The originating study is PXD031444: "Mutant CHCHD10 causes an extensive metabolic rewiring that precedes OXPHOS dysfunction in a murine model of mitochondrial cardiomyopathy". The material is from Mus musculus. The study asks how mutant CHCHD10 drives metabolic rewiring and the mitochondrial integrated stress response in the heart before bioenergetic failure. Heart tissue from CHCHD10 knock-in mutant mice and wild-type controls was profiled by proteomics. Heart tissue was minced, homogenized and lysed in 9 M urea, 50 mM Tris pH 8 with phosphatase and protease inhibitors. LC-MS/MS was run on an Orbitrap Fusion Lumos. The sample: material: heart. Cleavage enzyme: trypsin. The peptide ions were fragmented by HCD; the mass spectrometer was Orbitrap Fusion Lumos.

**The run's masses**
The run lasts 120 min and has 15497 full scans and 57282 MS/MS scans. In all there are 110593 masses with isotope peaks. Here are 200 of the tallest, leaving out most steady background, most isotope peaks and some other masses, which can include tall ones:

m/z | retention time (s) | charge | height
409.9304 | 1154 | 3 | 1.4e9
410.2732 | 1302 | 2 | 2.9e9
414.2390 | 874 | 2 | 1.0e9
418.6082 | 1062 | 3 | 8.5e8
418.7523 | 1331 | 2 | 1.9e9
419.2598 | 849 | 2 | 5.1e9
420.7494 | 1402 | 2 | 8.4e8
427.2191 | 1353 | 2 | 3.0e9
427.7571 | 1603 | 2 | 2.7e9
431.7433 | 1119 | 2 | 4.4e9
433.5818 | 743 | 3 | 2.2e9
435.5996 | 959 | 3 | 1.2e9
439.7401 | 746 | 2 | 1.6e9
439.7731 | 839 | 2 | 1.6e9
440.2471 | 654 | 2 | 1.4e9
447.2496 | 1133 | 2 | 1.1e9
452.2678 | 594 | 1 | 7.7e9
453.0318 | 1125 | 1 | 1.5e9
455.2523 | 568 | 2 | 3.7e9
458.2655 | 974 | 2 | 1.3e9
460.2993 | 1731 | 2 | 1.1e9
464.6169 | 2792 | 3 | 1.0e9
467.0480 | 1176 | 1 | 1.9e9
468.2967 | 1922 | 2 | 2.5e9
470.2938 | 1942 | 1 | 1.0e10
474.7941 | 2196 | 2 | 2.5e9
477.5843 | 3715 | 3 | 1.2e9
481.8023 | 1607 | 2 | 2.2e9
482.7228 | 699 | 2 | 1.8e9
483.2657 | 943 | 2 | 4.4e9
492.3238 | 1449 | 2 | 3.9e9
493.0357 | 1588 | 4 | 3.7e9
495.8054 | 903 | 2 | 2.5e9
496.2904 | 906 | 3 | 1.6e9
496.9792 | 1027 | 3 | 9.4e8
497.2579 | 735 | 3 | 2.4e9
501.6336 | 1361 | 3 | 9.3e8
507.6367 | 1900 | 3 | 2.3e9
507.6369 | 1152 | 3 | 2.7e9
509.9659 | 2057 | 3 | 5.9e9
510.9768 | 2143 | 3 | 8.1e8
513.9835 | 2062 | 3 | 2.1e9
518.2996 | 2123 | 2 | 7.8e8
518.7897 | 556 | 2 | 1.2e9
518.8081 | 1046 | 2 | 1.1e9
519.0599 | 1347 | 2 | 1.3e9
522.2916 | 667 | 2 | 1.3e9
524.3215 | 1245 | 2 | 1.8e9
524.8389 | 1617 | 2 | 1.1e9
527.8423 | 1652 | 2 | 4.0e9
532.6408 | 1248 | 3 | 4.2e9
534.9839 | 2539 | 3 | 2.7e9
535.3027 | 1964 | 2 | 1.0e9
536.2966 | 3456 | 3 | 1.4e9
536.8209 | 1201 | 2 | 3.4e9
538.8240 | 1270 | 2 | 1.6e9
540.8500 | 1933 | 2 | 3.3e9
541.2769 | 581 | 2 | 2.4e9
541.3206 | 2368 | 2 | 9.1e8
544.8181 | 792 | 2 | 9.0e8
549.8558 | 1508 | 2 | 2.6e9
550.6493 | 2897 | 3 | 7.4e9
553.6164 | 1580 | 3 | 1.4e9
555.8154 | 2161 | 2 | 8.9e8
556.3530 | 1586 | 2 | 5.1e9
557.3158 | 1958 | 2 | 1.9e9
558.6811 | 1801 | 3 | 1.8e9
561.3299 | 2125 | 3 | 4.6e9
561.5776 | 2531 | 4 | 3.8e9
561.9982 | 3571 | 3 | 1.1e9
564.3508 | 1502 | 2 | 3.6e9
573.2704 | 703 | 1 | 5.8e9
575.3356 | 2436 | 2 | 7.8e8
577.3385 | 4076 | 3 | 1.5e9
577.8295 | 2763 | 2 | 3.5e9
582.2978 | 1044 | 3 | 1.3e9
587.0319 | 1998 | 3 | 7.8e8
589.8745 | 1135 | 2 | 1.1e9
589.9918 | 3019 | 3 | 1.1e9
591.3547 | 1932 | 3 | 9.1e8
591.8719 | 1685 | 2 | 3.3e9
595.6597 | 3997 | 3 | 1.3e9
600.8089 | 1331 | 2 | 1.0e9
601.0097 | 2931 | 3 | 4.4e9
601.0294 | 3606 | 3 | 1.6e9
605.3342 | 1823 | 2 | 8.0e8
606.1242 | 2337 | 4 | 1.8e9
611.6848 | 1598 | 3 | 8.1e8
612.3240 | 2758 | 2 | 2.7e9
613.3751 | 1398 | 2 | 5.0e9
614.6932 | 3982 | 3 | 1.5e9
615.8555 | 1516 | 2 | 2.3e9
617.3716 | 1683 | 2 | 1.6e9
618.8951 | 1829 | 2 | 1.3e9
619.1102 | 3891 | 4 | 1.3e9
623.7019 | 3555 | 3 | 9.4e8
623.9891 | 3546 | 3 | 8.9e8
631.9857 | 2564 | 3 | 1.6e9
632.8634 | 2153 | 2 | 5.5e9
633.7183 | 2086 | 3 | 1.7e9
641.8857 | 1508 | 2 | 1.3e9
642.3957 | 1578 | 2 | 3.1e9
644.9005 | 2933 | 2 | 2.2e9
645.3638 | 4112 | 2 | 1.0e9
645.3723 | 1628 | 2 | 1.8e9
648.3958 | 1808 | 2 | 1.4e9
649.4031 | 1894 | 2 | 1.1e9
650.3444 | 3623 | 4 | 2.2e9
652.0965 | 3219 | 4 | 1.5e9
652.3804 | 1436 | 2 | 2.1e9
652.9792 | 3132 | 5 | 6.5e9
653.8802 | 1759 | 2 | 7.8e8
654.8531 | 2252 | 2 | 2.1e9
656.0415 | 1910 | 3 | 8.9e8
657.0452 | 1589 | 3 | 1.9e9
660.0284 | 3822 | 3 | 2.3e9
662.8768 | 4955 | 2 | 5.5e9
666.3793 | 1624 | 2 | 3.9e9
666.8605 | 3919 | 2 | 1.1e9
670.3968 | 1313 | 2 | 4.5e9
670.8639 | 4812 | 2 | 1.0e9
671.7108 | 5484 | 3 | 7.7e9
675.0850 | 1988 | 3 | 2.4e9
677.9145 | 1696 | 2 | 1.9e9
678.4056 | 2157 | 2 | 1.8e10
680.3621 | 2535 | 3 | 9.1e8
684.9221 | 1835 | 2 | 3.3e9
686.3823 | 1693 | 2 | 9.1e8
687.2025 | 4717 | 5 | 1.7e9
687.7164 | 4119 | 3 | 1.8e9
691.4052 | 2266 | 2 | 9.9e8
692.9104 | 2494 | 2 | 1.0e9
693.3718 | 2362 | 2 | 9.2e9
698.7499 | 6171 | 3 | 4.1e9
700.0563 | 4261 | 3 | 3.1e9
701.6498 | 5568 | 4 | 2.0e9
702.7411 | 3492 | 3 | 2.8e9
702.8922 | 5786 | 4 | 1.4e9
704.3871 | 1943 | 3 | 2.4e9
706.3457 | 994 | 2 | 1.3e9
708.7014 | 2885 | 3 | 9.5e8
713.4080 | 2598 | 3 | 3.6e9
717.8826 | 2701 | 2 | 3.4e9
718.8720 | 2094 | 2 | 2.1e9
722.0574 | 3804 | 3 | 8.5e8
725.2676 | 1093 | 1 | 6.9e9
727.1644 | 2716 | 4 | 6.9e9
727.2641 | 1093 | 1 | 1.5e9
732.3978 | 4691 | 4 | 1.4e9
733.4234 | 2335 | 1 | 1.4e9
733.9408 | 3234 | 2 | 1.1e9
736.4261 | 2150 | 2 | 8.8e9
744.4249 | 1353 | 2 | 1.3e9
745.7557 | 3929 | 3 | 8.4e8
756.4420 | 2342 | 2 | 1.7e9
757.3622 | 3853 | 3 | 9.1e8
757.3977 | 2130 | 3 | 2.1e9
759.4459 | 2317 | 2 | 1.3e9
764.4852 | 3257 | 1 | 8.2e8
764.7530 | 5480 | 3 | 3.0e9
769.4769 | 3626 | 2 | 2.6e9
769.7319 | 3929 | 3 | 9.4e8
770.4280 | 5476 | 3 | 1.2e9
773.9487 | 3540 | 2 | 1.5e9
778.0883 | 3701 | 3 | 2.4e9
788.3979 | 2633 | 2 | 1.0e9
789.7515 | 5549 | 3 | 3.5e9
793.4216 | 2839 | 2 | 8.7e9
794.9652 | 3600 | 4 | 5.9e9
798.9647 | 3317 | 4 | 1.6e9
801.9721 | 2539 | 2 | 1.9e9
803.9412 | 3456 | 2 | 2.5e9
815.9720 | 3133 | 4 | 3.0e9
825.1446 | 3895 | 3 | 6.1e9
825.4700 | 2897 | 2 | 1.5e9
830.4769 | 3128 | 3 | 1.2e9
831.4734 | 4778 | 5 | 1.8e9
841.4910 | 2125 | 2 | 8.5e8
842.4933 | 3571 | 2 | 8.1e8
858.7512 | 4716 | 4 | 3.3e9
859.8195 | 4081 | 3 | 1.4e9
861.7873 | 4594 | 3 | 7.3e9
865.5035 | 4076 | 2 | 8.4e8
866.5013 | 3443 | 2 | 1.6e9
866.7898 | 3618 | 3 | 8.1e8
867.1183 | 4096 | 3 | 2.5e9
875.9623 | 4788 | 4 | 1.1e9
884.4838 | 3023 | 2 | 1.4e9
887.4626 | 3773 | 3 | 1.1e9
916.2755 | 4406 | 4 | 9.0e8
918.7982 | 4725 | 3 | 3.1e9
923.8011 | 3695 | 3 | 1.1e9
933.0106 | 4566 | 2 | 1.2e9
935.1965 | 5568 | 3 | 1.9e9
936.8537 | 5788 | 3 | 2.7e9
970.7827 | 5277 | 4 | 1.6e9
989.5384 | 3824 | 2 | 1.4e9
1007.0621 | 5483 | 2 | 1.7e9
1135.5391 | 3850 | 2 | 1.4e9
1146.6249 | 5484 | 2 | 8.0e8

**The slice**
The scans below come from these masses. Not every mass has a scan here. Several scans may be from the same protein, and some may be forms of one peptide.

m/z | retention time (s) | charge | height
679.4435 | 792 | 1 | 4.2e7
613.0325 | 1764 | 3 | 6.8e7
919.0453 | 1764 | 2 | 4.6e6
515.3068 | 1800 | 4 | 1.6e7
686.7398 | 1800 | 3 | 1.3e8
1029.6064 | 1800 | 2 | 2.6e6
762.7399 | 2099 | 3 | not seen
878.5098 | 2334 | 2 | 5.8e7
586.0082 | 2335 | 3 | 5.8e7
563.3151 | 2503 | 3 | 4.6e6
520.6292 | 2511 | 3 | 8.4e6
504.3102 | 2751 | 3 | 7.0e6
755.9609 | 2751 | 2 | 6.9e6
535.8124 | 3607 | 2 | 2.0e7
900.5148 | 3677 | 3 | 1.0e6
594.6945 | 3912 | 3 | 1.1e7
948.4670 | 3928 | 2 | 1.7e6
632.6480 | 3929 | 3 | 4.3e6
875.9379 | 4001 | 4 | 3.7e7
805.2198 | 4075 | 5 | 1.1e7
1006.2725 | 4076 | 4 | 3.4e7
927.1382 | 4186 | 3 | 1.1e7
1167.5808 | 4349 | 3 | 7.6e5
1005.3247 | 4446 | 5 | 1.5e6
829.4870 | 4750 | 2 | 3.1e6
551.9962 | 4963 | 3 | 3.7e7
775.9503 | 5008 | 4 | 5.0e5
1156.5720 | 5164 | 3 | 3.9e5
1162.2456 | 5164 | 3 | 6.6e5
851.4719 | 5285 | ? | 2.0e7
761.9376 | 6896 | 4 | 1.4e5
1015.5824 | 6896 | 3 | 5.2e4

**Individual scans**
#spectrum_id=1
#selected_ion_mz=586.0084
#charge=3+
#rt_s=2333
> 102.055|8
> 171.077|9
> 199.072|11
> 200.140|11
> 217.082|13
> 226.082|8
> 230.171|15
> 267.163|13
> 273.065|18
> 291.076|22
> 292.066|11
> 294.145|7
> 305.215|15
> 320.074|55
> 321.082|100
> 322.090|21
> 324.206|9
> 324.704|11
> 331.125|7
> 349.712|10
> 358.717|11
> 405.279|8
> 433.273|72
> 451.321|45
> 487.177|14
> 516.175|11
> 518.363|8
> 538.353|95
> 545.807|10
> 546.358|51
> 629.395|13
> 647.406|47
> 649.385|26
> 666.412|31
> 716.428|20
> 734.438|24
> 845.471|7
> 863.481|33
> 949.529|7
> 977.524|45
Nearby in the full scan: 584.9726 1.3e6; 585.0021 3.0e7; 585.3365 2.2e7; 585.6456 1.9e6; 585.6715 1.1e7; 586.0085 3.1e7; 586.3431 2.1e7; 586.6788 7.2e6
Call: (+304.21)-QLTSENLQSK(+304.21)
Reliability: firm, 99%
Source protein: Electron transfer flavoprotein-ubiquinone oxidoreductase, mitochondrial (Etfdh, Q921G7)
Matched peaks:
* 102.055 = imm(E)
* 199.072 = int. SE-H2O
* 217.082 = int. SE
* 305.215 = cleaved tag
* 324.704 = y_3-H2O^2
* 331.125 = int. SEN
* 405.279 = a_1
* 433.273 = b_1
* 451.321 = y_1
* 518.363 = a_2
* 538.353 = y_2
* 546.358 = b_2
* 629.395 = b_3-H2O
* 647.406 = b_3
* 649.385 = y_3-NH3
* 666.412 = y_3
* 716.428 = b_4-H2O
* 734.438 = b_4
* 845.471 = b_5-H2O
* 863.481 = b_5
* 949.529 = a_6
* 977.524 = b_6

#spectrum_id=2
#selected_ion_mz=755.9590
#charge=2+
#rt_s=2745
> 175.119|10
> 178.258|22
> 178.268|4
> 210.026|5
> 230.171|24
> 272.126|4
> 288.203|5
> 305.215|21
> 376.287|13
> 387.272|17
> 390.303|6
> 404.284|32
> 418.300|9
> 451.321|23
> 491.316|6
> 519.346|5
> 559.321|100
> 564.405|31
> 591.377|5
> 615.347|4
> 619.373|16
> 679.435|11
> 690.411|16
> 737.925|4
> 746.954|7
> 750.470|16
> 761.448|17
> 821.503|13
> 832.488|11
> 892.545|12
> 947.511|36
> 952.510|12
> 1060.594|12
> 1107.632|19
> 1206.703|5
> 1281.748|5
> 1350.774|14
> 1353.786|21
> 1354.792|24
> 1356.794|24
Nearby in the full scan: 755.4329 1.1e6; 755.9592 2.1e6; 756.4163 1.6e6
Call: (+304.21)-VSQAAADLK(+304.21)
Reliability: firm, 99%
Source protein: Guanine nucleotide-binding protein G(I)/G(S)/G(O) subunit gamma-5 (Gng5, Q80SZ7)
Matched peaks:
* 305.215 = cleaved tag
* 376.287 = a_1
* 404.284 = b_1
* 451.321 = y_1
* 491.316 = b_2
* 564.405 = y_2
* 591.377 = a_3
* 619.373 = b_3
* 679.435 = y_3
* 690.411 = b_4
* 746.954 = prec-H2O^2
* 750.470 = y_4
* 761.448 = b_5
* 821.503 = y_5
* 832.488 = b_6
* 892.545 = y_6
* 947.511 = b_7
* 1060.594 = b_8
* 1107.632 = y_8

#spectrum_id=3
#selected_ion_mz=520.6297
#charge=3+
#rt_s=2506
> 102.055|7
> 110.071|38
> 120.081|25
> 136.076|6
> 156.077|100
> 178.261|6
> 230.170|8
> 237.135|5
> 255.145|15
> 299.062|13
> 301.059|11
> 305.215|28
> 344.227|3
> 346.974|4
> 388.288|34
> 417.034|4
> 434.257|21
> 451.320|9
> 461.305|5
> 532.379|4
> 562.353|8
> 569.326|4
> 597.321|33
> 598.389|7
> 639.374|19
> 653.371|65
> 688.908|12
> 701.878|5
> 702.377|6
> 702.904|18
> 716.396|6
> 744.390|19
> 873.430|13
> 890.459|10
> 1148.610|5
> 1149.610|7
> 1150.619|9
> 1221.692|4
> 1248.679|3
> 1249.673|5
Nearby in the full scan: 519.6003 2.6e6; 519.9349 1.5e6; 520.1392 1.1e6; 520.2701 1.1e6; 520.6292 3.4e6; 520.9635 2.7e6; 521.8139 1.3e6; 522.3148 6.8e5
Call: (+304.21)-EYFEK(+304.21)VH
Reliability: firm, 99%
Source protein: Thioredoxin-dependent peroxide reductase, mitochondrial (Prdx3, P20108)
Matched peaks:
* 102.055 = imm(E)
* 110.071 = imm(H)
* 120.081 = imm(F)
* 136.076 = imm(Y)
* 156.077 = y_1
* 237.135 = y_2-H2O
* 255.145 = y_2
* 305.215 = cleaved tag
* 344.227 = y_3^2
* 434.257 = b_1
* 532.379 = int. K(+304.21)V
* 562.353 = int. EK(+304.21)
* 569.326 = a_2
* 597.321 = b_2
* 653.371 = b_5^2
* 702.904 = b_6^2
* 716.396 = a_3
* 744.390 = b_3
* 873.430 = b_4

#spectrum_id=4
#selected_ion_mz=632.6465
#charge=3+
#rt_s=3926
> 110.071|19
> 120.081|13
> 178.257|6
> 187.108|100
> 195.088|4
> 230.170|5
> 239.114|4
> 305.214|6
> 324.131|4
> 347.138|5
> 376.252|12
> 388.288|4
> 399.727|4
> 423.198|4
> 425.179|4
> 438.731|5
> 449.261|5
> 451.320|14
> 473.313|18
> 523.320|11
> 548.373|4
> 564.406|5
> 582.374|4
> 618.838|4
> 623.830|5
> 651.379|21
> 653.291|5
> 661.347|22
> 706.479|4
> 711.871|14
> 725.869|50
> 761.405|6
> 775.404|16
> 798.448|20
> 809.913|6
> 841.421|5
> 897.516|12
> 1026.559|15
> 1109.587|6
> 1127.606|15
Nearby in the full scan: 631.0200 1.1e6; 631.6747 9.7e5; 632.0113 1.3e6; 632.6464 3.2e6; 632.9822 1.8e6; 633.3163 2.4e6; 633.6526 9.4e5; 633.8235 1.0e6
Call: (+304.21)-AFQFVETHGEVC(+57.02)PA
Reliability: firm, 99%
Source protein: Thioredoxin-dependent peroxide reductase, mitochondrial (Prdx3, P20108)
Matched peaks:
* 110.071 = imm(H)
* 120.081 = imm(F)
* 187.108 = y_2
* 195.088 = int. HG
* 239.114 = int. TH
* 305.214 = cleaved tag
* 324.131 = int. HGE
* 347.138 = y_3
* 376.252 = b_1
* 423.198 = int. HGEV
* 425.179 = int. ETHG
* 523.320 = b_2
* 623.830 = b_8-H2O^2
* 651.379 = b_3
* 661.347 = b_9^2
* 725.869 = b_10^2
* 775.404 = b_11^2
* 798.448 = b_4
* 897.516 = b_5
* 1026.559 = b_6
* 1109.587 = b_7-H2O
* 1127.606 = b_7

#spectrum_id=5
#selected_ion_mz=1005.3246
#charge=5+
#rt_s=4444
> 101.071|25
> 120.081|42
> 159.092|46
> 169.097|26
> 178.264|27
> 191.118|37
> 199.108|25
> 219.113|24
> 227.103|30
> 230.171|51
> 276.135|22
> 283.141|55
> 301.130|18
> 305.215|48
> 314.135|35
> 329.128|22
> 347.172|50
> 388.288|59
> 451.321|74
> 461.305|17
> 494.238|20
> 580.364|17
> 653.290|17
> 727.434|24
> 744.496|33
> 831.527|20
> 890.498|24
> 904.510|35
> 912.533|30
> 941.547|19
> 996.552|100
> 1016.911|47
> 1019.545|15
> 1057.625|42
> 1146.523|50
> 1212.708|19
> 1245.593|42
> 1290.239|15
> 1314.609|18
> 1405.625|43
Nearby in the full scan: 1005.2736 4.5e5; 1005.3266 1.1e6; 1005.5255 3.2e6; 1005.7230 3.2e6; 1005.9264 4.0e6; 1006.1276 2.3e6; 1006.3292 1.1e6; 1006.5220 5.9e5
Call: AFQFVETHGEVC(+57.02)PANWTPESPTIK(+304.21)PSPTASK(+304.21)EYFEK(+304.21)
Reliability: good, 90%
Source protein: Thioredoxin-dependent peroxide reductase, mitochondrial (Prdx3, P20108)
Matched peaks:
* 101.071 = imm(Q)
* 120.081 = imm(F)
* 159.092 = imm(W)
* 169.097 = int. PA
* 191.118 = a_2
* 199.108 = int. TP
* 219.113 = b_2
* 227.103 = int. PE
* 276.135 = int. FQ
* 283.141 = int. PAN
* 301.130 = int. NW
* 305.215 = cleaved tag
* 314.135 = int. PES
* 329.128 = int. C(+57.02)PA
* 347.172 = b_3
* 451.321 = y_1
* 494.238 = b_4
* 580.364 = y_2
* 727.434 = y_3
* 744.496 = int. PTIK(+304.21)
* 890.498 = y_4
* 904.510 = y_10^2
* 912.533 = y_16^3
* 941.547 = y_17^3
* 996.552 = y_12^2
* 1016.911 = y_19^3
* 1019.545 = y_5
* 1146.523 = b_10
* 1212.708 = y_13^2
* 1245.593 = b_11
* 1405.625 = b_12

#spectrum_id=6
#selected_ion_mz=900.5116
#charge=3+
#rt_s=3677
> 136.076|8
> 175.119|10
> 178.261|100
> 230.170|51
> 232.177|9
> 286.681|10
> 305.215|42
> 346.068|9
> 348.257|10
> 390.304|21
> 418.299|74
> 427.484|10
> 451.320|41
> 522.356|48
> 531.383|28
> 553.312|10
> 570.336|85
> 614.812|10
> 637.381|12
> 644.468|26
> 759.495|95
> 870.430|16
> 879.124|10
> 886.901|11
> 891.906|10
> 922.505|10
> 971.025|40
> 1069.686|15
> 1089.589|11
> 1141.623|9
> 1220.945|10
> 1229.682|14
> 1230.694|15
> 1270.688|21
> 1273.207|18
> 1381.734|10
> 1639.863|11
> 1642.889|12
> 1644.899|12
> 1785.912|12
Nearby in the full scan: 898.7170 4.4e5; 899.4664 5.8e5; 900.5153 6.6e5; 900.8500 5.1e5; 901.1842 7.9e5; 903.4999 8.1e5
Call: (+304.21)-ILLDPNSEEVSEK(+304.21)DAK(+304.21)
Reliability: good, 90%
Source protein: SWI/SNF-related matrix-associated actin-dependent regulator of chromatin subfamily A member 2 (Smarca2, Q6DIC0)
Matched peaks:
* 305.215 = cleaved tag
* 390.304 = a_1
* 418.299 = b_1
* 451.320 = y_1
* 522.356 = y_2
* 531.383 = b_2
* 637.381 = y_3
* 644.468 = b_3
* 759.495 = b_4
* 922.505 = y_11^2
* 971.025 = y_12^2
* 1069.686 = y_4
* 1089.589 = b_14^2
* 1141.623 = y_15^2

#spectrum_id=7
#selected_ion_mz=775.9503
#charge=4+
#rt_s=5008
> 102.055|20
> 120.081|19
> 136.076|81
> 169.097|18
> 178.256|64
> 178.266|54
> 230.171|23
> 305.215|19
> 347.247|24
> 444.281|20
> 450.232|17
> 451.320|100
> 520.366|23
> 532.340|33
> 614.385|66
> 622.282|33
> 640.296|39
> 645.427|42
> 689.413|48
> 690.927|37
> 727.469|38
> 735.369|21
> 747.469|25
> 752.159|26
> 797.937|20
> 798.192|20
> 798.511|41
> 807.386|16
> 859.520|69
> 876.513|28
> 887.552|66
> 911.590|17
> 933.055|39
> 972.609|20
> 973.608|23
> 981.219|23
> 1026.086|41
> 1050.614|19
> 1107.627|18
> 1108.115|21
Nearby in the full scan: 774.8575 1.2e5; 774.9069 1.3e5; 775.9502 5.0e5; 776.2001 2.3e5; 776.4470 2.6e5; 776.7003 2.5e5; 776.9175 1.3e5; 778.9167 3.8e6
Call: (+304.21)-LNLELYGELEELPEDK(+304.21)RK(+304.21)
Reliability: firm, 99%
Source protein: Coiled-coil domain containing 28A (Ccdc28a, Q8CEI3)
Matched peaks:
* 102.055 = imm(E)
* 136.076 = imm(Y)
* 305.215 = cleaved tag
* 347.247 = y_3^3
* 451.320 = y_1
* 520.366 = y_3^2
* 532.340 = b_2
* 645.427 = b_3
* 690.927 = y_6^2
* 747.469 = y_7^2
* 876.513 = y_9^2
* 887.552 = b_5
* 933.055 = y_10^2
* 1026.086 = y_12^2
* 1050.614 = b_6

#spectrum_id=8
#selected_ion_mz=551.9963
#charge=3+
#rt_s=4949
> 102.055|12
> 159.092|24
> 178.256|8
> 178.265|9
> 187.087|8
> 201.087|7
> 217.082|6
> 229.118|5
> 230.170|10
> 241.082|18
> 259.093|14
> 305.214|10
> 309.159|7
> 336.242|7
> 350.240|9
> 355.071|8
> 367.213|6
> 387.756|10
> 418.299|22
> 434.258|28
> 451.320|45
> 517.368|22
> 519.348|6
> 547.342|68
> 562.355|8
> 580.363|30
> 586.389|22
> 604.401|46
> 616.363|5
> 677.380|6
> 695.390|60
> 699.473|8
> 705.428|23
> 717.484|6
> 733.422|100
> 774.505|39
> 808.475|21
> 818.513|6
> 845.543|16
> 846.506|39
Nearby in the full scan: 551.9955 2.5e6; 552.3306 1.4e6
Call: (+304.21)-ELWIIDEK(+304.21)
Reliability: firm, 99%
Source protein: Electron transfer flavoprotein-ubiquinone oxidoreductase, mitochondrial (Etfdh, Q921G7)
Matched peaks:
* 102.055 = imm(E)
* 159.092 = imm(W)
* 229.118 = int. ID
* 305.214 = cleaved tag
* 434.258 = b_1
* 451.320 = y_1
* 519.348 = a_2
* 547.342 = b_2
* 562.355 = y_2-H2O
* 580.363 = y_2
* 677.380 = y_3-H2O
* 695.390 = y_3
* 705.428 = a_3
* 733.422 = b_3
* 808.475 = y_4
* 818.513 = a_4
* 846.506 = b_4

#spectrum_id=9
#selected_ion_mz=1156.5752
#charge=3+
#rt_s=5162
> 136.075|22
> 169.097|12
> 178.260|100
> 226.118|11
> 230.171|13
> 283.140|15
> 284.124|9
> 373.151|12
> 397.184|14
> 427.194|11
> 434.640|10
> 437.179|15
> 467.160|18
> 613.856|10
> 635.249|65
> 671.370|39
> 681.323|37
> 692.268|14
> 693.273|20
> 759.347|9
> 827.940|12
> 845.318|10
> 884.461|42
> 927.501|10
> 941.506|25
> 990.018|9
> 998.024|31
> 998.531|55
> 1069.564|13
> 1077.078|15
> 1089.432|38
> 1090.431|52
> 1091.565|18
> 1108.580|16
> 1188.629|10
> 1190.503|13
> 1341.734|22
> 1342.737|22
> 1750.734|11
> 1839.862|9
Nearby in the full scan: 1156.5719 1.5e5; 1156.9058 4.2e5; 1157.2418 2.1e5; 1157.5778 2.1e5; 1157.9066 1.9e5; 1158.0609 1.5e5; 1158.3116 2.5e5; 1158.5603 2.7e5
Call: (+304.21)-TC(+57.02)DIK(+304.21)DPSQNINWVVPEGGGGPAYN(-17.03)GM
Reliability: speculative, 35%
Source protein: Electron transfer flavoprotein-ubiquinone oxidoreductase, mitochondrial (Etfdh, Q921G7), if the peptide is right
Matched peaks:
* 136.075 = imm(Y)
* 226.118 = int. GPA
* 283.140 = int. GGPA
* 284.124 = int. PEG
* 427.194 = int. PSQN
* 467.160 = y_4
* 613.856 = b_5^2
* 635.249 = y_6
* 671.370 = b_6^2
* 681.323 = b_3
* 692.268 = y_7
* 884.461 = b_10^2
* 998.024 = b_12^2
* 998.531 = b_12^2 M+1
* 1089.432 = y_12
* 1341.734 = b_6
* 1342.737 = b_6 M+1

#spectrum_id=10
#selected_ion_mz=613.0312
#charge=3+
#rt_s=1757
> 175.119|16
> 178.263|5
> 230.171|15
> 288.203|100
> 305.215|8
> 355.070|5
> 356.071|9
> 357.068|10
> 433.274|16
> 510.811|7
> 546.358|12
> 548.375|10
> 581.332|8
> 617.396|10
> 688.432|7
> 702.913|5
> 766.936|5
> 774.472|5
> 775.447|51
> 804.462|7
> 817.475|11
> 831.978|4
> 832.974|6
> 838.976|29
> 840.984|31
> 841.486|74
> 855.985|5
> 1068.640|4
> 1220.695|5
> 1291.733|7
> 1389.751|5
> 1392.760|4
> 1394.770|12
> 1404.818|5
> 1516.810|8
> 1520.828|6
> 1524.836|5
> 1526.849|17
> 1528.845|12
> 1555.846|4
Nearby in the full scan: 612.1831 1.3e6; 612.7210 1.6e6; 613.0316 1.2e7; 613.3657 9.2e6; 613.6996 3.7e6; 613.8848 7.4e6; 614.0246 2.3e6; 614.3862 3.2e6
Call: (+304.21)-QLAAEQGK(+304.21)DIR
Reliability: firm, 99%
Source protein: Electron transfer flavoprotein-ubiquinone oxidoreductase, mitochondrial (Etfdh, Q921G7)
Matched peaks:
* 175.119 = y_1
* 288.203 = y_2
* 305.215 = cleaved tag
* 433.274 = b_1
* 510.811 = y_6^2
* 546.358 = b_2
* 617.396 = b_3
* 688.432 = b_4
* 702.913 = y_10^2
* 766.936 = b_9-NH3^2
* 775.447 = b_9^2
* 817.475 = b_5
* 1220.695 = y_8
* 1291.733 = y_9
* 1404.818 = y_10

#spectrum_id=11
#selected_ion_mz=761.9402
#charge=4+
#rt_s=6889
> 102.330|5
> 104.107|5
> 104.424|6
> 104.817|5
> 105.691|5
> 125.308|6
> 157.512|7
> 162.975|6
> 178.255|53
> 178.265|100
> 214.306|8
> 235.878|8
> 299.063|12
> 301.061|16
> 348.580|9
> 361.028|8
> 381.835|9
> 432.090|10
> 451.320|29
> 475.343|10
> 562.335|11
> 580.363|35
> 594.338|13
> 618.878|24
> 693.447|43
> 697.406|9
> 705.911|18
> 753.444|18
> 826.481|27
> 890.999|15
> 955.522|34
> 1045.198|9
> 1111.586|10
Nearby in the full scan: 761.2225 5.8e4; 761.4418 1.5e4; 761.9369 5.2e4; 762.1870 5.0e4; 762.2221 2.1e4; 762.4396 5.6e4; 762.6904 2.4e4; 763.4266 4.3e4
Call: (+304.21)-EK(+304.21)EQLSSLQEELESLLEK(+304.21)
Reliability: firm, 98%
Source protein: Transcription initiation factor TFIID subunit 7 (Taf7, Q9R1C0)
Matched peaks:
* 451.320 = y_1
* 562.335 = b_4^2
* 580.363 = y_2
* 618.878 = b_5^2
* 693.447 = y_3
* 705.911 = b_7^2
* 753.444 = b_8-H2O^2
* 826.481 = b_9^2
* 890.999 = b_10^2
* 955.522 = b_11^2
* 1111.586 = b_14-NH3^2

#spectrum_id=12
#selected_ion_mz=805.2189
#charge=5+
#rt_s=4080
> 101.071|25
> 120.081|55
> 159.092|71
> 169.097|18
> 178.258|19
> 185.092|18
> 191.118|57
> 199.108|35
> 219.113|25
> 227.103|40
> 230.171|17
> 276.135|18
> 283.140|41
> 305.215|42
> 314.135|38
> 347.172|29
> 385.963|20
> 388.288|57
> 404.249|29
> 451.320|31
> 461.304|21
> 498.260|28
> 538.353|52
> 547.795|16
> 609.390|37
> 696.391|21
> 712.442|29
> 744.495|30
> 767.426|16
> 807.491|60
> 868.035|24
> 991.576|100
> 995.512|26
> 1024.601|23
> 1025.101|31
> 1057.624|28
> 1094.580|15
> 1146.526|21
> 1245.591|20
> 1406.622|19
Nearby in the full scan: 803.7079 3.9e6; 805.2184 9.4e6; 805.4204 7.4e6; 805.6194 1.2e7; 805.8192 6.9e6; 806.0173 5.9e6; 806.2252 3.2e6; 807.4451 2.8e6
Against scan 5, this peptide measures about 1000.53 Da lighter. The peaks in common include scan 5's b_2, b_3, b_10, b_11 and y_1. Moved by the same mass, divided by the ion's charge: scan 5's y_10^2 to 404.249 (y_5^2 here), y_13^2 to 712.442 (y_8^2 here).
Call: AFQFVETHGEVC(+57.02)PANWTPESPTIK(+304.21)PSPTASK(+304.21)
Reliability: good, 90%
Source protein: Thioredoxin-dependent peroxide reductase, mitochondrial (Prdx3, P20108)
Matched peaks:
* 101.071 = imm(Q)
* 120.081 = imm(F)
* 159.092 = imm(W)
* 169.097 = int. PA
* 185.092 = int. SP
* 191.118 = a_2
* 199.108 = int. TP
* 219.113 = b_2
* 227.103 = int. PE
* 276.135 = int. FQ
* 283.140 = int. PAN
* 305.215 = cleaved tag
* 314.135 = int. PES
* 347.172 = b_3
* 404.249 = y_5^2
* 451.320 = y_1
* 538.353 = y_2
* 609.390 = y_3
* 712.442 = y_8^2
* 744.495 = int. PTIK(+304.21)
* 807.491 = y_5
* 868.035 = y_11^2
* 991.576 = y_7
* 1024.601 = y_14^2
* 1025.101 = y_14^2 M+1
* 1146.526 = b_10
* 1245.591 = b_11

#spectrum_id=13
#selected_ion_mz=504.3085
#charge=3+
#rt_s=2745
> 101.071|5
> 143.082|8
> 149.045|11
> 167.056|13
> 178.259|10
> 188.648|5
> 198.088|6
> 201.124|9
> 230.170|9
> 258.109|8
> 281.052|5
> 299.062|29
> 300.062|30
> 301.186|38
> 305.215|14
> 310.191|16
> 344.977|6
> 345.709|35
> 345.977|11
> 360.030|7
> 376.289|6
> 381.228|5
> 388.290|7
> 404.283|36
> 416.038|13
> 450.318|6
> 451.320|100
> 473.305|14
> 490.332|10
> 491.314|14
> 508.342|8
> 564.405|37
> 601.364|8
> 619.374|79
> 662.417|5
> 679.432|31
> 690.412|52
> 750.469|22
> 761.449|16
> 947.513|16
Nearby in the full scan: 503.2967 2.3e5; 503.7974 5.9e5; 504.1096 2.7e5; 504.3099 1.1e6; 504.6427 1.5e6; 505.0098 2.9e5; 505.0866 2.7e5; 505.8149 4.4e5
The same neutral mass as scan 2, in a different charge state and at about the same time. Shared peaks include scan 2's b_3, b_4, b_5, b_7, y_1, y_2, y_3 and y_4.
Call: (+304.21)-VSQAAADLK(+304.21)
Reliability: firm, 99%
Source protein: Guanine nucleotide-binding protein G(I)/G(S)/G(O) subunit gamma-5 (Gng5, Q80SZ7)
Matched peaks:
* 101.071 = imm(Q)
* 143.082 = int. AA
* 258.109 = int. AAD
* 305.215 = cleaved tag
* 376.289 = a_1
* 404.283 = b_1
* 451.320 = y_1
* 473.305 = b_2-H2O
* 491.314 = b_2
* 564.405 = y_2
* 601.364 = b_3-H2O
* 619.374 = b_3
* 662.417 = a_4
* 679.432 = y_3
* 690.412 = b_4
* 750.469 = y_4
* 761.449 = b_5
* 947.513 = b_7

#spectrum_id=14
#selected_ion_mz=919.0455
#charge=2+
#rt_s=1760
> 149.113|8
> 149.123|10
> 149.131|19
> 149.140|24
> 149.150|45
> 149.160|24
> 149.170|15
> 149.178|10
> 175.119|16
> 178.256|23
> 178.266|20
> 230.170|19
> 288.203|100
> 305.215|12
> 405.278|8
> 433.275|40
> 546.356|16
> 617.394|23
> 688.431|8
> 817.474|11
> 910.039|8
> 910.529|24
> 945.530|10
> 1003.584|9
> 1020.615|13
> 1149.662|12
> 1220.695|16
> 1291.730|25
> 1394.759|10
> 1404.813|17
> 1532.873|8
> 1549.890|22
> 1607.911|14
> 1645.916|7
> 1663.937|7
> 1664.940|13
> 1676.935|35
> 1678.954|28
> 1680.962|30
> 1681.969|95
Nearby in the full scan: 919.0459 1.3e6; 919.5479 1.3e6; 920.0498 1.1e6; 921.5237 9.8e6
Same neutral mass as scan 10, at another charge and at about the same time. Shared peaks include scan 10's b_3, b_4, b_5, y_1, y_2, y_8, y_9 and y_10.
Call: (+304.21)-QLAAEQGK(+304.21)DIR
Reliability: firm, 99%
Source protein: Electron transfer flavoprotein-ubiquinone oxidoreductase, mitochondrial (Etfdh, Q921G7)
Matched peaks:
* 175.119 = y_1
* 288.203 = y_2
* 305.215 = cleaved tag
* 405.278 = a_1
* 433.275 = b_1
* 546.356 = b_2
* 617.394 = b_3
* 688.431 = b_4
* 817.474 = b_5
* 910.039 = prec-H2O^2
* 910.529 = prec-NH3^2
* 945.530 = b_6
* 1003.584 = y_6-NH3
* 1020.615 = y_6
* 1149.662 = y_7
* 1220.695 = y_8
* 1291.730 = y_9
* 1404.813 = y_10
* 1549.890 = b_9

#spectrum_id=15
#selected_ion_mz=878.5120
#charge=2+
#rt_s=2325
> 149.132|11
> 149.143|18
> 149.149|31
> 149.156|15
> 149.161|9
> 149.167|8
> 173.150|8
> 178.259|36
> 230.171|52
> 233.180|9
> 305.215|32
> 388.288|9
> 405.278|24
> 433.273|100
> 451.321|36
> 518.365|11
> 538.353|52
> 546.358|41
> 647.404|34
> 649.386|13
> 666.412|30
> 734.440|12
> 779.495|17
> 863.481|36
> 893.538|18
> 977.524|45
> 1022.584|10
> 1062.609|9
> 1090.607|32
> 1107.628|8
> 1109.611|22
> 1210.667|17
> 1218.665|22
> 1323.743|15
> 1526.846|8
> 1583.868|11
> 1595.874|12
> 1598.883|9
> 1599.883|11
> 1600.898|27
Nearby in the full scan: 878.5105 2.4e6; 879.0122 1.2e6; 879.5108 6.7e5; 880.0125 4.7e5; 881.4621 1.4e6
The same neutral mass as scan 1, in a different charge state and at about the same time. Recurring here: scan 1's b_2, b_3, b_4, b_5, b_6, y_1, y_2 and y_3.
Call: (+304.21)-QLTSENLQSK(+304.21)
Reliability: firm, 99%
Source protein: Electron transfer flavoprotein-ubiquinone oxidoreductase, mitochondrial (Etfdh, Q921G7)
Matched peaks:
* 305.215 = cleaved tag
* 405.278 = a_1
* 433.273 = b_1
* 451.321 = y_1
* 518.365 = a_2
* 538.353 = y_2
* 546.358 = b_2
* 647.404 = b_3
* 649.386 = y_3-NH3
* 666.412 = y_3
* 734.440 = b_4
* 779.495 = y_4
* 863.481 = b_5
* 893.538 = y_5
* 977.524 = b_6
* 1022.584 = y_6
* 1062.609 = a_7
* 1090.607 = b_7
* 1109.611 = y_7
* 1210.667 = y_8
* 1218.665 = b_8
* 1323.743 = y_9

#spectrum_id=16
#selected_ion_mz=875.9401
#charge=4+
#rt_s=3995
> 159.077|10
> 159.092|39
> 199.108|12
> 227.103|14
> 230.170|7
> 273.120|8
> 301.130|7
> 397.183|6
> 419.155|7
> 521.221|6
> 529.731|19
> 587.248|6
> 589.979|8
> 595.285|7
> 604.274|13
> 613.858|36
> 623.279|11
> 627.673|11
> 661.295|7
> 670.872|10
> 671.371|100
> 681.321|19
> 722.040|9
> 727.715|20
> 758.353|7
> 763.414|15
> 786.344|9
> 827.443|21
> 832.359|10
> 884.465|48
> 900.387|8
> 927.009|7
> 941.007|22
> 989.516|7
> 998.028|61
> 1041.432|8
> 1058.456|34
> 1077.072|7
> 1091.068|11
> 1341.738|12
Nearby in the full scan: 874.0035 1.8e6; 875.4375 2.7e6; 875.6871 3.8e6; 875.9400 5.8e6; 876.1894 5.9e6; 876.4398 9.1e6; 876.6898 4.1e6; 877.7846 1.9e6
Call: (+304.21)-TC(+57.02)DIK(+304.21)DPSQNINWVVPEGGGGPAYNGM(+15.99)
Reliability: good, 90%
Source protein: Electron transfer flavoprotein-ubiquinone oxidoreductase, mitochondrial (Etfdh, Q921G7)
Matched peaks:
* 159.077 = y_2-CH4SO
* 159.092 = imm(W)
* 199.108 = int. PE-CO
* 227.103 = int. PE
* 273.120 = y_3-CH4SO
* 301.130 = int. NW
* 604.274 = y_6-CH4SO
* 613.858 = b_5^2
* 661.295 = y_7-CH4SO
* 671.371 = b_6^2
* 681.321 = b_3
* 763.414 = b_8^2
* 827.443 = b_9^2
* 832.359 = y_10-CH4SO
* 884.465 = b_10^2
* 941.007 = b_11^2
* 989.516 = b_12-NH3^2
* 998.028 = b_12^2
* 1058.456 = y_12-CH4SO
* 1091.068 = b_13^2
* 1341.738 = b_6

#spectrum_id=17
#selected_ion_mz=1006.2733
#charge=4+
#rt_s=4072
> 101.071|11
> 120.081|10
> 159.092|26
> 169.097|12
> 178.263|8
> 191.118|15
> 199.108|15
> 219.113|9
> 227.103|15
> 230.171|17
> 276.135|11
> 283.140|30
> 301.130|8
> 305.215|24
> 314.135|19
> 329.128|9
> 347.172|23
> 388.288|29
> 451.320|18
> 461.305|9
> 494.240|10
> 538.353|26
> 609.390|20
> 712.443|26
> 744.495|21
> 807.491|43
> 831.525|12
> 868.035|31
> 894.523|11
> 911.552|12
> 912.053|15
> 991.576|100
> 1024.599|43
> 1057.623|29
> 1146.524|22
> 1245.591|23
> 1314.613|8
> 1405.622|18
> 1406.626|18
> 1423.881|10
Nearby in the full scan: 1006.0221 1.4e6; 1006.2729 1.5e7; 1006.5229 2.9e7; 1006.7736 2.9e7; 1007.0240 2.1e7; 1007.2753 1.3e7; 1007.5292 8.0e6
Same neutral mass as scan 12, at another charge and at about the same time. Recurring here: scan 12's y_1, y_2, y_3, y_5, y_7, y_8^2, y_11^2 and y_14^2.
Call: AFQFVETHGEVC(+57.02)PANWTPESPTIK(+304.21)PSPTASK(+304.21)
Reliability: firm, 99%
Source protein: Thioredoxin-dependent peroxide reductase, mitochondrial (Prdx3, P20108)
Matched peaks:
* 101.071 = imm(Q)
* 120.081 = imm(F)
* 159.092 = imm(W)
* 169.097 = int. PA
* 191.118 = a_2
* 199.108 = int. TP
* 219.113 = b_2
* 227.103 = int. PE
* 276.135 = int. FQ
* 283.140 = int. PAN
* 301.130 = int. NW
* 305.215 = cleaved tag
* 314.135 = int. PES
* 329.128 = int. C(+57.02)PA
* 347.172 = b_3
* 451.320 = y_1
* 494.240 = b_4
* 538.353 = y_2
* 609.390 = y_3
* 712.443 = y_8^2
* 744.495 = int. PTIK(+304.21)
* 807.491 = y_5
* 868.035 = y_11^2
* 894.523 = y_6
* 911.552 = y_12^2
* 912.053 = y_12^2 M+1
* 991.576 = y_7
* 1024.599 = y_14^2
* 1146.524 = b_10
* 1245.591 = b_11
* 1405.622 = b_12
* 1406.626 = b_12 M+1
* 1423.881 = y_8

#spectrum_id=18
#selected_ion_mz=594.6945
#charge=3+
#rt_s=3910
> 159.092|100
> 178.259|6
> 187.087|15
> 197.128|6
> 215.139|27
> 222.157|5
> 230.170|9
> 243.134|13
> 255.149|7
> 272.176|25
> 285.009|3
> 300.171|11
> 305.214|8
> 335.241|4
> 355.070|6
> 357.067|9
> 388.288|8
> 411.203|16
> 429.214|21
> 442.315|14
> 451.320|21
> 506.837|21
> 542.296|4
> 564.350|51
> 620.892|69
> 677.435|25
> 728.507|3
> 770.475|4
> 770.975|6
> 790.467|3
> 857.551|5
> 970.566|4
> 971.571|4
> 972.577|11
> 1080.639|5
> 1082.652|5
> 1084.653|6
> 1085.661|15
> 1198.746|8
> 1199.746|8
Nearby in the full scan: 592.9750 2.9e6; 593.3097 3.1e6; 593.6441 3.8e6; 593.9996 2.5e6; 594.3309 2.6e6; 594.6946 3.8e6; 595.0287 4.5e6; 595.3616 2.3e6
Call: ELWIIDEK(+304.21)K(+304.21)
Reliability: firm, 99%
Source protein: Electron transfer flavoprotein-ubiquinone oxidoreductase, mitochondrial (Etfdh, Q921G7)
Matched peaks:
* 159.092 = imm(W)
* 215.139 = a_2
* 243.134 = b_2
* 272.176 = int. LW-CO
* 300.171 = int. LW
* 305.214 = cleaved tag
* 411.203 = b_3-H2O
* 429.214 = b_3
* 442.315 = y_2^2
* 451.320 = y_1
* 506.837 = y_3^2
* 542.296 = b_4
* 564.350 = y_4^2
* 620.892 = y_5^2
* 677.435 = y_6^2
* 770.475 = y_7^2
* 770.975 = y_7^2 M+1
* 790.467 = int. IDEK(+304.21)

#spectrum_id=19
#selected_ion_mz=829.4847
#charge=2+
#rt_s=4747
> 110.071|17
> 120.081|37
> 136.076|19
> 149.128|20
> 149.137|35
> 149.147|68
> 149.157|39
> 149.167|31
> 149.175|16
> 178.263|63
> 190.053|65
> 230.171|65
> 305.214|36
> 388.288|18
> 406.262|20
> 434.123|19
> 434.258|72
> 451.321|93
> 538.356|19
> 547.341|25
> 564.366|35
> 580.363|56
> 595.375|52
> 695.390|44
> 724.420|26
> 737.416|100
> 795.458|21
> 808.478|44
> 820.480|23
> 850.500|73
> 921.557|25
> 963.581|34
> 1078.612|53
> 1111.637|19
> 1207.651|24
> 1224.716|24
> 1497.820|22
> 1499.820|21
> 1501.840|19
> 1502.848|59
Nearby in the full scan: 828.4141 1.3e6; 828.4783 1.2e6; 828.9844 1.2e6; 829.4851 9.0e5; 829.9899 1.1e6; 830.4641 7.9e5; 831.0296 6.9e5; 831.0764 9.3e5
Against scan 8, the neutral mass is about 3.99 Da heavier. Shared peaks include that scan's b_1, b_2, y_1, y_2, y_3 and y_4. Moved by the same mass: scan 8's b_3 to 737.416, b_4 to 850.500.
Call: (+304.21)-ELW(+3.99)IIDEK(+304.21)
Reliability: good, 90%
Source protein: Electron transfer flavoprotein-ubiquinone oxidoreductase, mitochondrial (Etfdh, Q921G7)
Matched peaks:
* 305.214 = cleaved tag
* 406.262 = a_1
* 434.258 = b_1
* 451.321 = y_1
* 547.341 = b_2
* 580.363 = y_2
* 695.390 = y_3
* 737.416 = b_3
* 808.478 = y_4
* 820.480 = prec-H2O^2
* 850.500 = b_4
* 921.557 = y_5
* 963.581 = b_5
* 1078.612 = b_6
* 1111.637 = y_6
* 1207.651 = b_7
* 1224.716 = y_7

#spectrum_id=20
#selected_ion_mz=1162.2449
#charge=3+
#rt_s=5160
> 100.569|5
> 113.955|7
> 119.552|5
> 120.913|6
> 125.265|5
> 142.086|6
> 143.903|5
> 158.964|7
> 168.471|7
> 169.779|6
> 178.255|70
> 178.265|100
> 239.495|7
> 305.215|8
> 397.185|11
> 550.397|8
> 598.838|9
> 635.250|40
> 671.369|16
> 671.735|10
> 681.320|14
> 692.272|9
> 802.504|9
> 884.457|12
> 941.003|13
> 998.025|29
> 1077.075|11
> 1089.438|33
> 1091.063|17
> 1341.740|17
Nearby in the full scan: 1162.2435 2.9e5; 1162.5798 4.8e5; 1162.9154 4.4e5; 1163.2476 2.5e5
Compared with scan 16, the neutral mass is about 16.02 Da lighter. The peaks in common include that scan's b_3, b_6, b_6^2, b_10^2, b_11^2, b_12^2 and b_13^2.
Call: (+304.21)-TC(+57.02)DIK(+304.21)DPSQNINWVVPEGGGGPAYNGM
Reliability: tentative, 60%
Source protein: Electron transfer flavoprotein-ubiquinone oxidoreductase, mitochondrial (Etfdh, Q921G7), if the peptide is right
Matched peaks:
* 305.215 = cleaved tag
* 635.250 = y_6-NH3
* 671.369 = b_6^2
* 681.320 = b_3
* 692.272 = y_7-NH3
* 884.457 = b_10^2
* 941.003 = b_11^2
* 998.025 = b_12^2
* 1089.438 = y_12-NH3
* 1091.063 = b_13^2
* 1341.740 = b_6

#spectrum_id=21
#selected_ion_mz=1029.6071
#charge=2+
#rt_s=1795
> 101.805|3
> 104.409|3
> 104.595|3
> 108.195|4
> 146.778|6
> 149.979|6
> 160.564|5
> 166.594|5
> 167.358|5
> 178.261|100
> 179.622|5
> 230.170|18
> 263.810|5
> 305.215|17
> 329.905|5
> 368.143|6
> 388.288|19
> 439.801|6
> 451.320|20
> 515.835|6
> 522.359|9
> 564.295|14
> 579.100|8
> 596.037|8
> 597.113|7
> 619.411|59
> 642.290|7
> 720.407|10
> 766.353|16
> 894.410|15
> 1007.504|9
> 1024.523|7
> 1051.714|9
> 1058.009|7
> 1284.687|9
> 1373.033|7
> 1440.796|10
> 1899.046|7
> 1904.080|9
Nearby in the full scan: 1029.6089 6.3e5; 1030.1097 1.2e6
Call: (+304.21)-GSDSDQLK(+304.21)PAK(+304.21)
Reliability: firm, 99%
Source protein: Electron transfer flavoprotein-ubiquinone oxidoreductase, mitochondrial (Etfdh, Q921G7)
Matched peaks:
* 305.215 = cleaved tag
* 451.320 = y_1
* 522.359 = y_2
* 564.295 = b_3
* 619.411 = y_3
* 720.407 = b_8^2
* 766.353 = b_5
* 894.410 = b_6
* 1007.504 = b_7
* 1051.714 = y_4

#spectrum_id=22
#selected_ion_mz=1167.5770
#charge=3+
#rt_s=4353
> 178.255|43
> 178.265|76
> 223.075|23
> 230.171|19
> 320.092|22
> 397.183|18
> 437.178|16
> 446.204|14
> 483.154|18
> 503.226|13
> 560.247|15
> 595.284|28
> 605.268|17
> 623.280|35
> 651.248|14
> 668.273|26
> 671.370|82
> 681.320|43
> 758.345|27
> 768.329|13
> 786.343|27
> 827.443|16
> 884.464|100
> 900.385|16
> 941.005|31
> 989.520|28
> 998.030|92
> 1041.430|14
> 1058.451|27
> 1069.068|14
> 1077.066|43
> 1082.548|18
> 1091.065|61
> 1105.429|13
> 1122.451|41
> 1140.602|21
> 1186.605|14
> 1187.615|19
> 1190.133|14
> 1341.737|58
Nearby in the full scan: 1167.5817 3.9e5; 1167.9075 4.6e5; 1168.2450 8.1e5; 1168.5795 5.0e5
The same neutral mass as scan 16, in a different charge state, but 6 min later. The peaks in common include scan 16's b_3, b_6, b_6^2, b_9^2, b_10^2, b_11^2, b_12^2 and b_13^2.
Call: (+304.21)-TC(+57.02)DIK(+304.21)DPSQNINWVVPEGGGGPAYNGM(+15.99)
Reliability: good, 90%
Source protein: Electron transfer flavoprotein-ubiquinone oxidoreductase, mitochondrial (Etfdh, Q921G7)
Matched peaks:
* 223.075 = y_2
* 320.092 = y_3-NH3
* 446.204 = int. PAYN
* 483.154 = y_4-NH3
* 503.226 = int. PAYNG
* 651.248 = y_6-NH3
* 668.273 = y_6
* 671.370 = b_6^2
* 681.320 = b_3
* 827.443 = b_9^2
* 884.464 = b_10^2
* 941.005 = b_11^2
* 989.520 = b_12-NH3^2
* 998.030 = b_12^2
* 1058.451 = y_12-CH4SO
* 1082.548 = b_13-NH3^2
* 1091.065 = b_13^2
* 1105.429 = y_12-NH3
* 1122.451 = y_12
* 1140.602 = b_14^2
* 1190.133 = b_15^2
* 1341.737 = b_6

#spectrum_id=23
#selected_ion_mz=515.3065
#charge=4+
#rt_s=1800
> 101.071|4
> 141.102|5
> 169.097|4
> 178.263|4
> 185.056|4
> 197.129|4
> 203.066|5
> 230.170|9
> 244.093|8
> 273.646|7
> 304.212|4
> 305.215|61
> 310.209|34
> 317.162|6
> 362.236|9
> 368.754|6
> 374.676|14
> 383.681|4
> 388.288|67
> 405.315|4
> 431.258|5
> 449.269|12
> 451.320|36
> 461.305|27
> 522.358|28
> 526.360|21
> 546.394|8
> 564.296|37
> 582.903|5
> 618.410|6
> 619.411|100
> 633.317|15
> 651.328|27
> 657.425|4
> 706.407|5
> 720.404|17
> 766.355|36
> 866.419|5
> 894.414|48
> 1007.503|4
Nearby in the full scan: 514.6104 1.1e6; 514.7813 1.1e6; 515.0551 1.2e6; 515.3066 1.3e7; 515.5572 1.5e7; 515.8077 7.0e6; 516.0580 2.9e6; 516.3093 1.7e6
The same neutral mass as scan 21, in a different charge state and at about the same time. The peaks in common include that scan's b_3, b_5, b_6, b_7, b_8^2, y_1, y_2 and y_3.
Call: (+304.21)-GSDSDQLK(+304.21)PAK(+304.21)
Reliability: firm, 99%
Source protein: Electron transfer flavoprotein-ubiquinone oxidoreductase, mitochondrial (Etfdh, Q921G7)
Matched peaks:
* 101.071 = imm(Q)
* 141.102 = int. PA-CO
* 169.097 = int. PA
* 185.056 = int. SD-H2O
* 203.066 = int. SD
* 244.093 = int. DQ
* 305.215 = cleaved tag
* 310.209 = y_3^2
* 362.236 = b_1
* 431.258 = b_2-H2O
* 449.269 = b_2
* 451.320 = y_1
* 522.358 = y_2
* 526.360 = y_4^2
* 546.394 = int. LK(+304.21)
* 564.296 = b_3
* 582.903 = y_5^2
* 619.411 = y_3
* 633.317 = b_4-H2O
* 651.328 = b_4
* 720.404 = b_8^2
* 766.355 = b_5
* 866.419 = a_6
* 894.414 = b_6
* 1007.503 = b_7

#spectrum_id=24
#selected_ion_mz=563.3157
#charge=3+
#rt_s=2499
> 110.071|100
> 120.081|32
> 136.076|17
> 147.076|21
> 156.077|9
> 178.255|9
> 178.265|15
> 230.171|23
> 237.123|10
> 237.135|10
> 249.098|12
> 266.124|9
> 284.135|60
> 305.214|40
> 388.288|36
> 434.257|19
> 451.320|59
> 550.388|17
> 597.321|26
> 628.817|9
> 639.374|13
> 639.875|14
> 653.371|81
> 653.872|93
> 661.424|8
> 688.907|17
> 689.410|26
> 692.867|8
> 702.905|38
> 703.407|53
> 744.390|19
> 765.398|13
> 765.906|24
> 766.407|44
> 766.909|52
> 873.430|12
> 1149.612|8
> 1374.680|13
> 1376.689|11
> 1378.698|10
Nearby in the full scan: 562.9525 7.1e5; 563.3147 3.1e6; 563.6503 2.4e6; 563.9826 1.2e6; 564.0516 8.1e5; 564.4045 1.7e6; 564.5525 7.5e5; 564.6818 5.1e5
Against scan 3, the neutral mass is about 128.06 Da heavier. Recurring here: scan 3's b_1, b_2, b_3, b_4, b_5^2 and b_6^2. Shifted by that mass: scan 3's y_1 to 284.135 (y_2 here).
Call: (+304.21)-EYFEK(+304.21)VHQ
Reliability: firm, 99%
Source protein: Thioredoxin-dependent peroxide reductase, mitochondrial (Prdx3, P20108)
Matched peaks:
* 110.071 = imm(H)
* 120.081 = imm(F)
* 136.076 = imm(Y)
* 147.076 = y_1
* 266.124 = y_2-H2O
* 284.135 = y_2
* 305.214 = cleaved tag
* 434.257 = b_1
* 597.321 = b_2
* 653.371 = b_5^2
* 653.872 = b_5^2 M+1
* 661.424 = int. EK(+304.21)V
* 702.905 = b_6^2
* 703.407 = b_6^2 M+1
* 744.390 = b_3
* 873.430 = b_4

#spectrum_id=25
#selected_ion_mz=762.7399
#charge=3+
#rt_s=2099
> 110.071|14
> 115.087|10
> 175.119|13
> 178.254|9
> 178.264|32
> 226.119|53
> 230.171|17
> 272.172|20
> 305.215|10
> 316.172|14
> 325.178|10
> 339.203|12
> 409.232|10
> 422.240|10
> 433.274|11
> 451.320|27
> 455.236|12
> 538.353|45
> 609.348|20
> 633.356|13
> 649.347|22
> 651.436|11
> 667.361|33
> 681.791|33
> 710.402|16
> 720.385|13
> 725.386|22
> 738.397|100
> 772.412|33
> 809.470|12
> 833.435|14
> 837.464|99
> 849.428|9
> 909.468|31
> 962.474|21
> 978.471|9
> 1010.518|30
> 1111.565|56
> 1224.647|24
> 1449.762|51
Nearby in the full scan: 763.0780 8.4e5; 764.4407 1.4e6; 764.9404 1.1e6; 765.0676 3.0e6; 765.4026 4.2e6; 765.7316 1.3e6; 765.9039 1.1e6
Call: (+304.21)-SSTSAVPQITTHYTVHPR
Reliability: good, 90%
Source protein: Electron transfer flavoprotein-ubiquinone oxidoreductase, mitochondrial (Etfdh, Q921G7)
Matched peaks:
* 110.071 = imm(H)
* 175.119 = y_1
* 226.119 = int. PQ
* 272.172 = y_2
* 305.215 = cleaved tag
* 339.203 = int. PQI
* 409.232 = y_3
* 455.236 = y_7^2
* 609.348 = y_5
* 649.347 = b_4-H2O
* 667.361 = b_4
* 710.402 = a_5
* 720.385 = b_5-H2O
* 725.386 = y_12^2
* 738.397 = b_5
* 772.412 = y_6
* 809.470 = a_6
* 837.464 = b_6
* 909.468 = y_7
* 1010.518 = y_8
* 1111.565 = y_9
* 1224.647 = y_10
* 1449.762 = y_12

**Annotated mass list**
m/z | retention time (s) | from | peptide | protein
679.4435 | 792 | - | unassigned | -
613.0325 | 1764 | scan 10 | (+304.21)-QLAAEQGK(+304.21)DIR | Etfdh
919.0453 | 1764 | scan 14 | (+304.21)-QLAAEQGK(+304.21)DIR | Etfdh
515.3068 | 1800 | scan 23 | (+304.21)-GSDSDQLK(+304.21)PAK(+304.21) | Etfdh
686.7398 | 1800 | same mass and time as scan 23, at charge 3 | (+304.21)-GSDSDQLK(+304.21)PAK(+304.21) | Etfdh
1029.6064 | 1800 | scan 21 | (+304.21)-GSDSDQLK(+304.21)PAK(+304.21) | Etfdh
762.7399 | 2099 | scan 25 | (+304.21)-SSTSAVPQITTHYTVHPR | Etfdh
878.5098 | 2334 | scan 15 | (+304.21)-QLTSENLQSK(+304.21) | Etfdh
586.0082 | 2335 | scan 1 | (+304.21)-QLTSENLQSK(+304.21) | Etfdh
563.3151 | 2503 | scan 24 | (+304.21)-EYFEK(+304.21)VHQ | Prdx3
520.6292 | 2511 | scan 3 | (+304.21)-EYFEK(+304.21)VH | Prdx3
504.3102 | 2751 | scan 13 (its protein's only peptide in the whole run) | (+304.21)-VSQAAADLK(+304.21) | Gng5 (rests on one peptide)
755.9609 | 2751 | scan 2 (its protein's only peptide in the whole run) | (+304.21)-VSQAAADLK(+304.21) | Gng5 (rests on one peptide)
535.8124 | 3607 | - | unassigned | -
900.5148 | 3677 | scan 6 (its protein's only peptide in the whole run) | (+304.21)-ILLDPNSEEVSEK(+304.21)DAK(+304.21) | Smarca2 (rests on one peptide)
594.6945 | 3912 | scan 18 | ELWIIDEK(+304.21)K(+304.21) | Etfdh
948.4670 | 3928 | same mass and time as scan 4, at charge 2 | (+304.21)-AFQFVETHGEVC(+57.02)PA | Prdx3
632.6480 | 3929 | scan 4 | (+304.21)-AFQFVETHGEVC(+57.02)PA | Prdx3
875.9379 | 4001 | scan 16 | (+304.21)-TC(+57.02)DIK(+304.21)DPSQNINWVVPEGGGGPAYNGM(+15.99) | Etfdh
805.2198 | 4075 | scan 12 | AFQFVETHGEVC(+57.02)PANWTPESPTIK(+304.21)PSPTASK(+304.21) | Prdx3
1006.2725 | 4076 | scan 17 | AFQFVETHGEVC(+57.02)PANWTPESPTIK(+304.21)PSPTASK(+304.21) | Prdx3
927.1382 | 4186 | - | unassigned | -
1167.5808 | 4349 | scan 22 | (+304.21)-TC(+57.02)DIK(+304.21)DPSQNINWVVPEGGGGPAYNGM(+15.99) | Etfdh
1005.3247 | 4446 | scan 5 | AFQFVETHGEVC(+57.02)PANWTPESPTIK(+304.21)PSPTASK(+304.21)EYFEK(+304.21) | Prdx3
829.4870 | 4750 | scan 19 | (+304.21)-ELW(+3.99)IIDEK(+304.21) | Etfdh
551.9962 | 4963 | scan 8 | (+304.21)-ELWIIDEK(+304.21) | Etfdh
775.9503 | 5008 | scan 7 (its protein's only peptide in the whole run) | (+304.21)-LNLELYGELEELPEDK(+304.21)RK(+304.21) | Ccdc28a (rests on one peptide)
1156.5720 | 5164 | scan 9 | (+304.21)-TC(+57.02)DIK(+304.21)DPSQNINWVVPEGGGGPAYN(-17.03)GM (only a guess) | Etfdh, if the peptide is right
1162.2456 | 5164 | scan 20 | (+304.21)-TC(+57.02)DIK(+304.21)DPSQNINWVVPEGGGGPAYNGM (uncertain) | Etfdh, if the peptide is right
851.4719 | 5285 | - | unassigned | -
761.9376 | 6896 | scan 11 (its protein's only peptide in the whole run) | (+304.21)-EK(+304.21)EQLSSLQEELESLLEK(+304.21) | Taf7 (rests on one peptide)
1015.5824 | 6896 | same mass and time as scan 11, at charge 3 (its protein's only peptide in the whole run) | (+304.21)-EK(+304.21)EQLSSLQEELESLLEK(+304.21) | Taf7 (rests on one peptide)

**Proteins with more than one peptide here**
- Scans 1, 8, 10, 14, 15, 16, 18, 19, 21, 22, 23 and 25: 7 peptides of Electron transfer flavoprotein-ubiquinone oxidoreductase, mitochondrial (Etfdh, Q921G7). These scans cover residues 33-50, 88-98, 276-284, 416-425, 489-499 and 590-616 of its 616 residues. Scans 9 and 20 may belong here too.
- Scans 3, 4, 5, 12, 17 and 24: 5 peptides of Thioredoxin-dependent peroxide reductase, mitochondrial (Prdx3, P20108). These scans cover residues 219-257 of its 257 residues.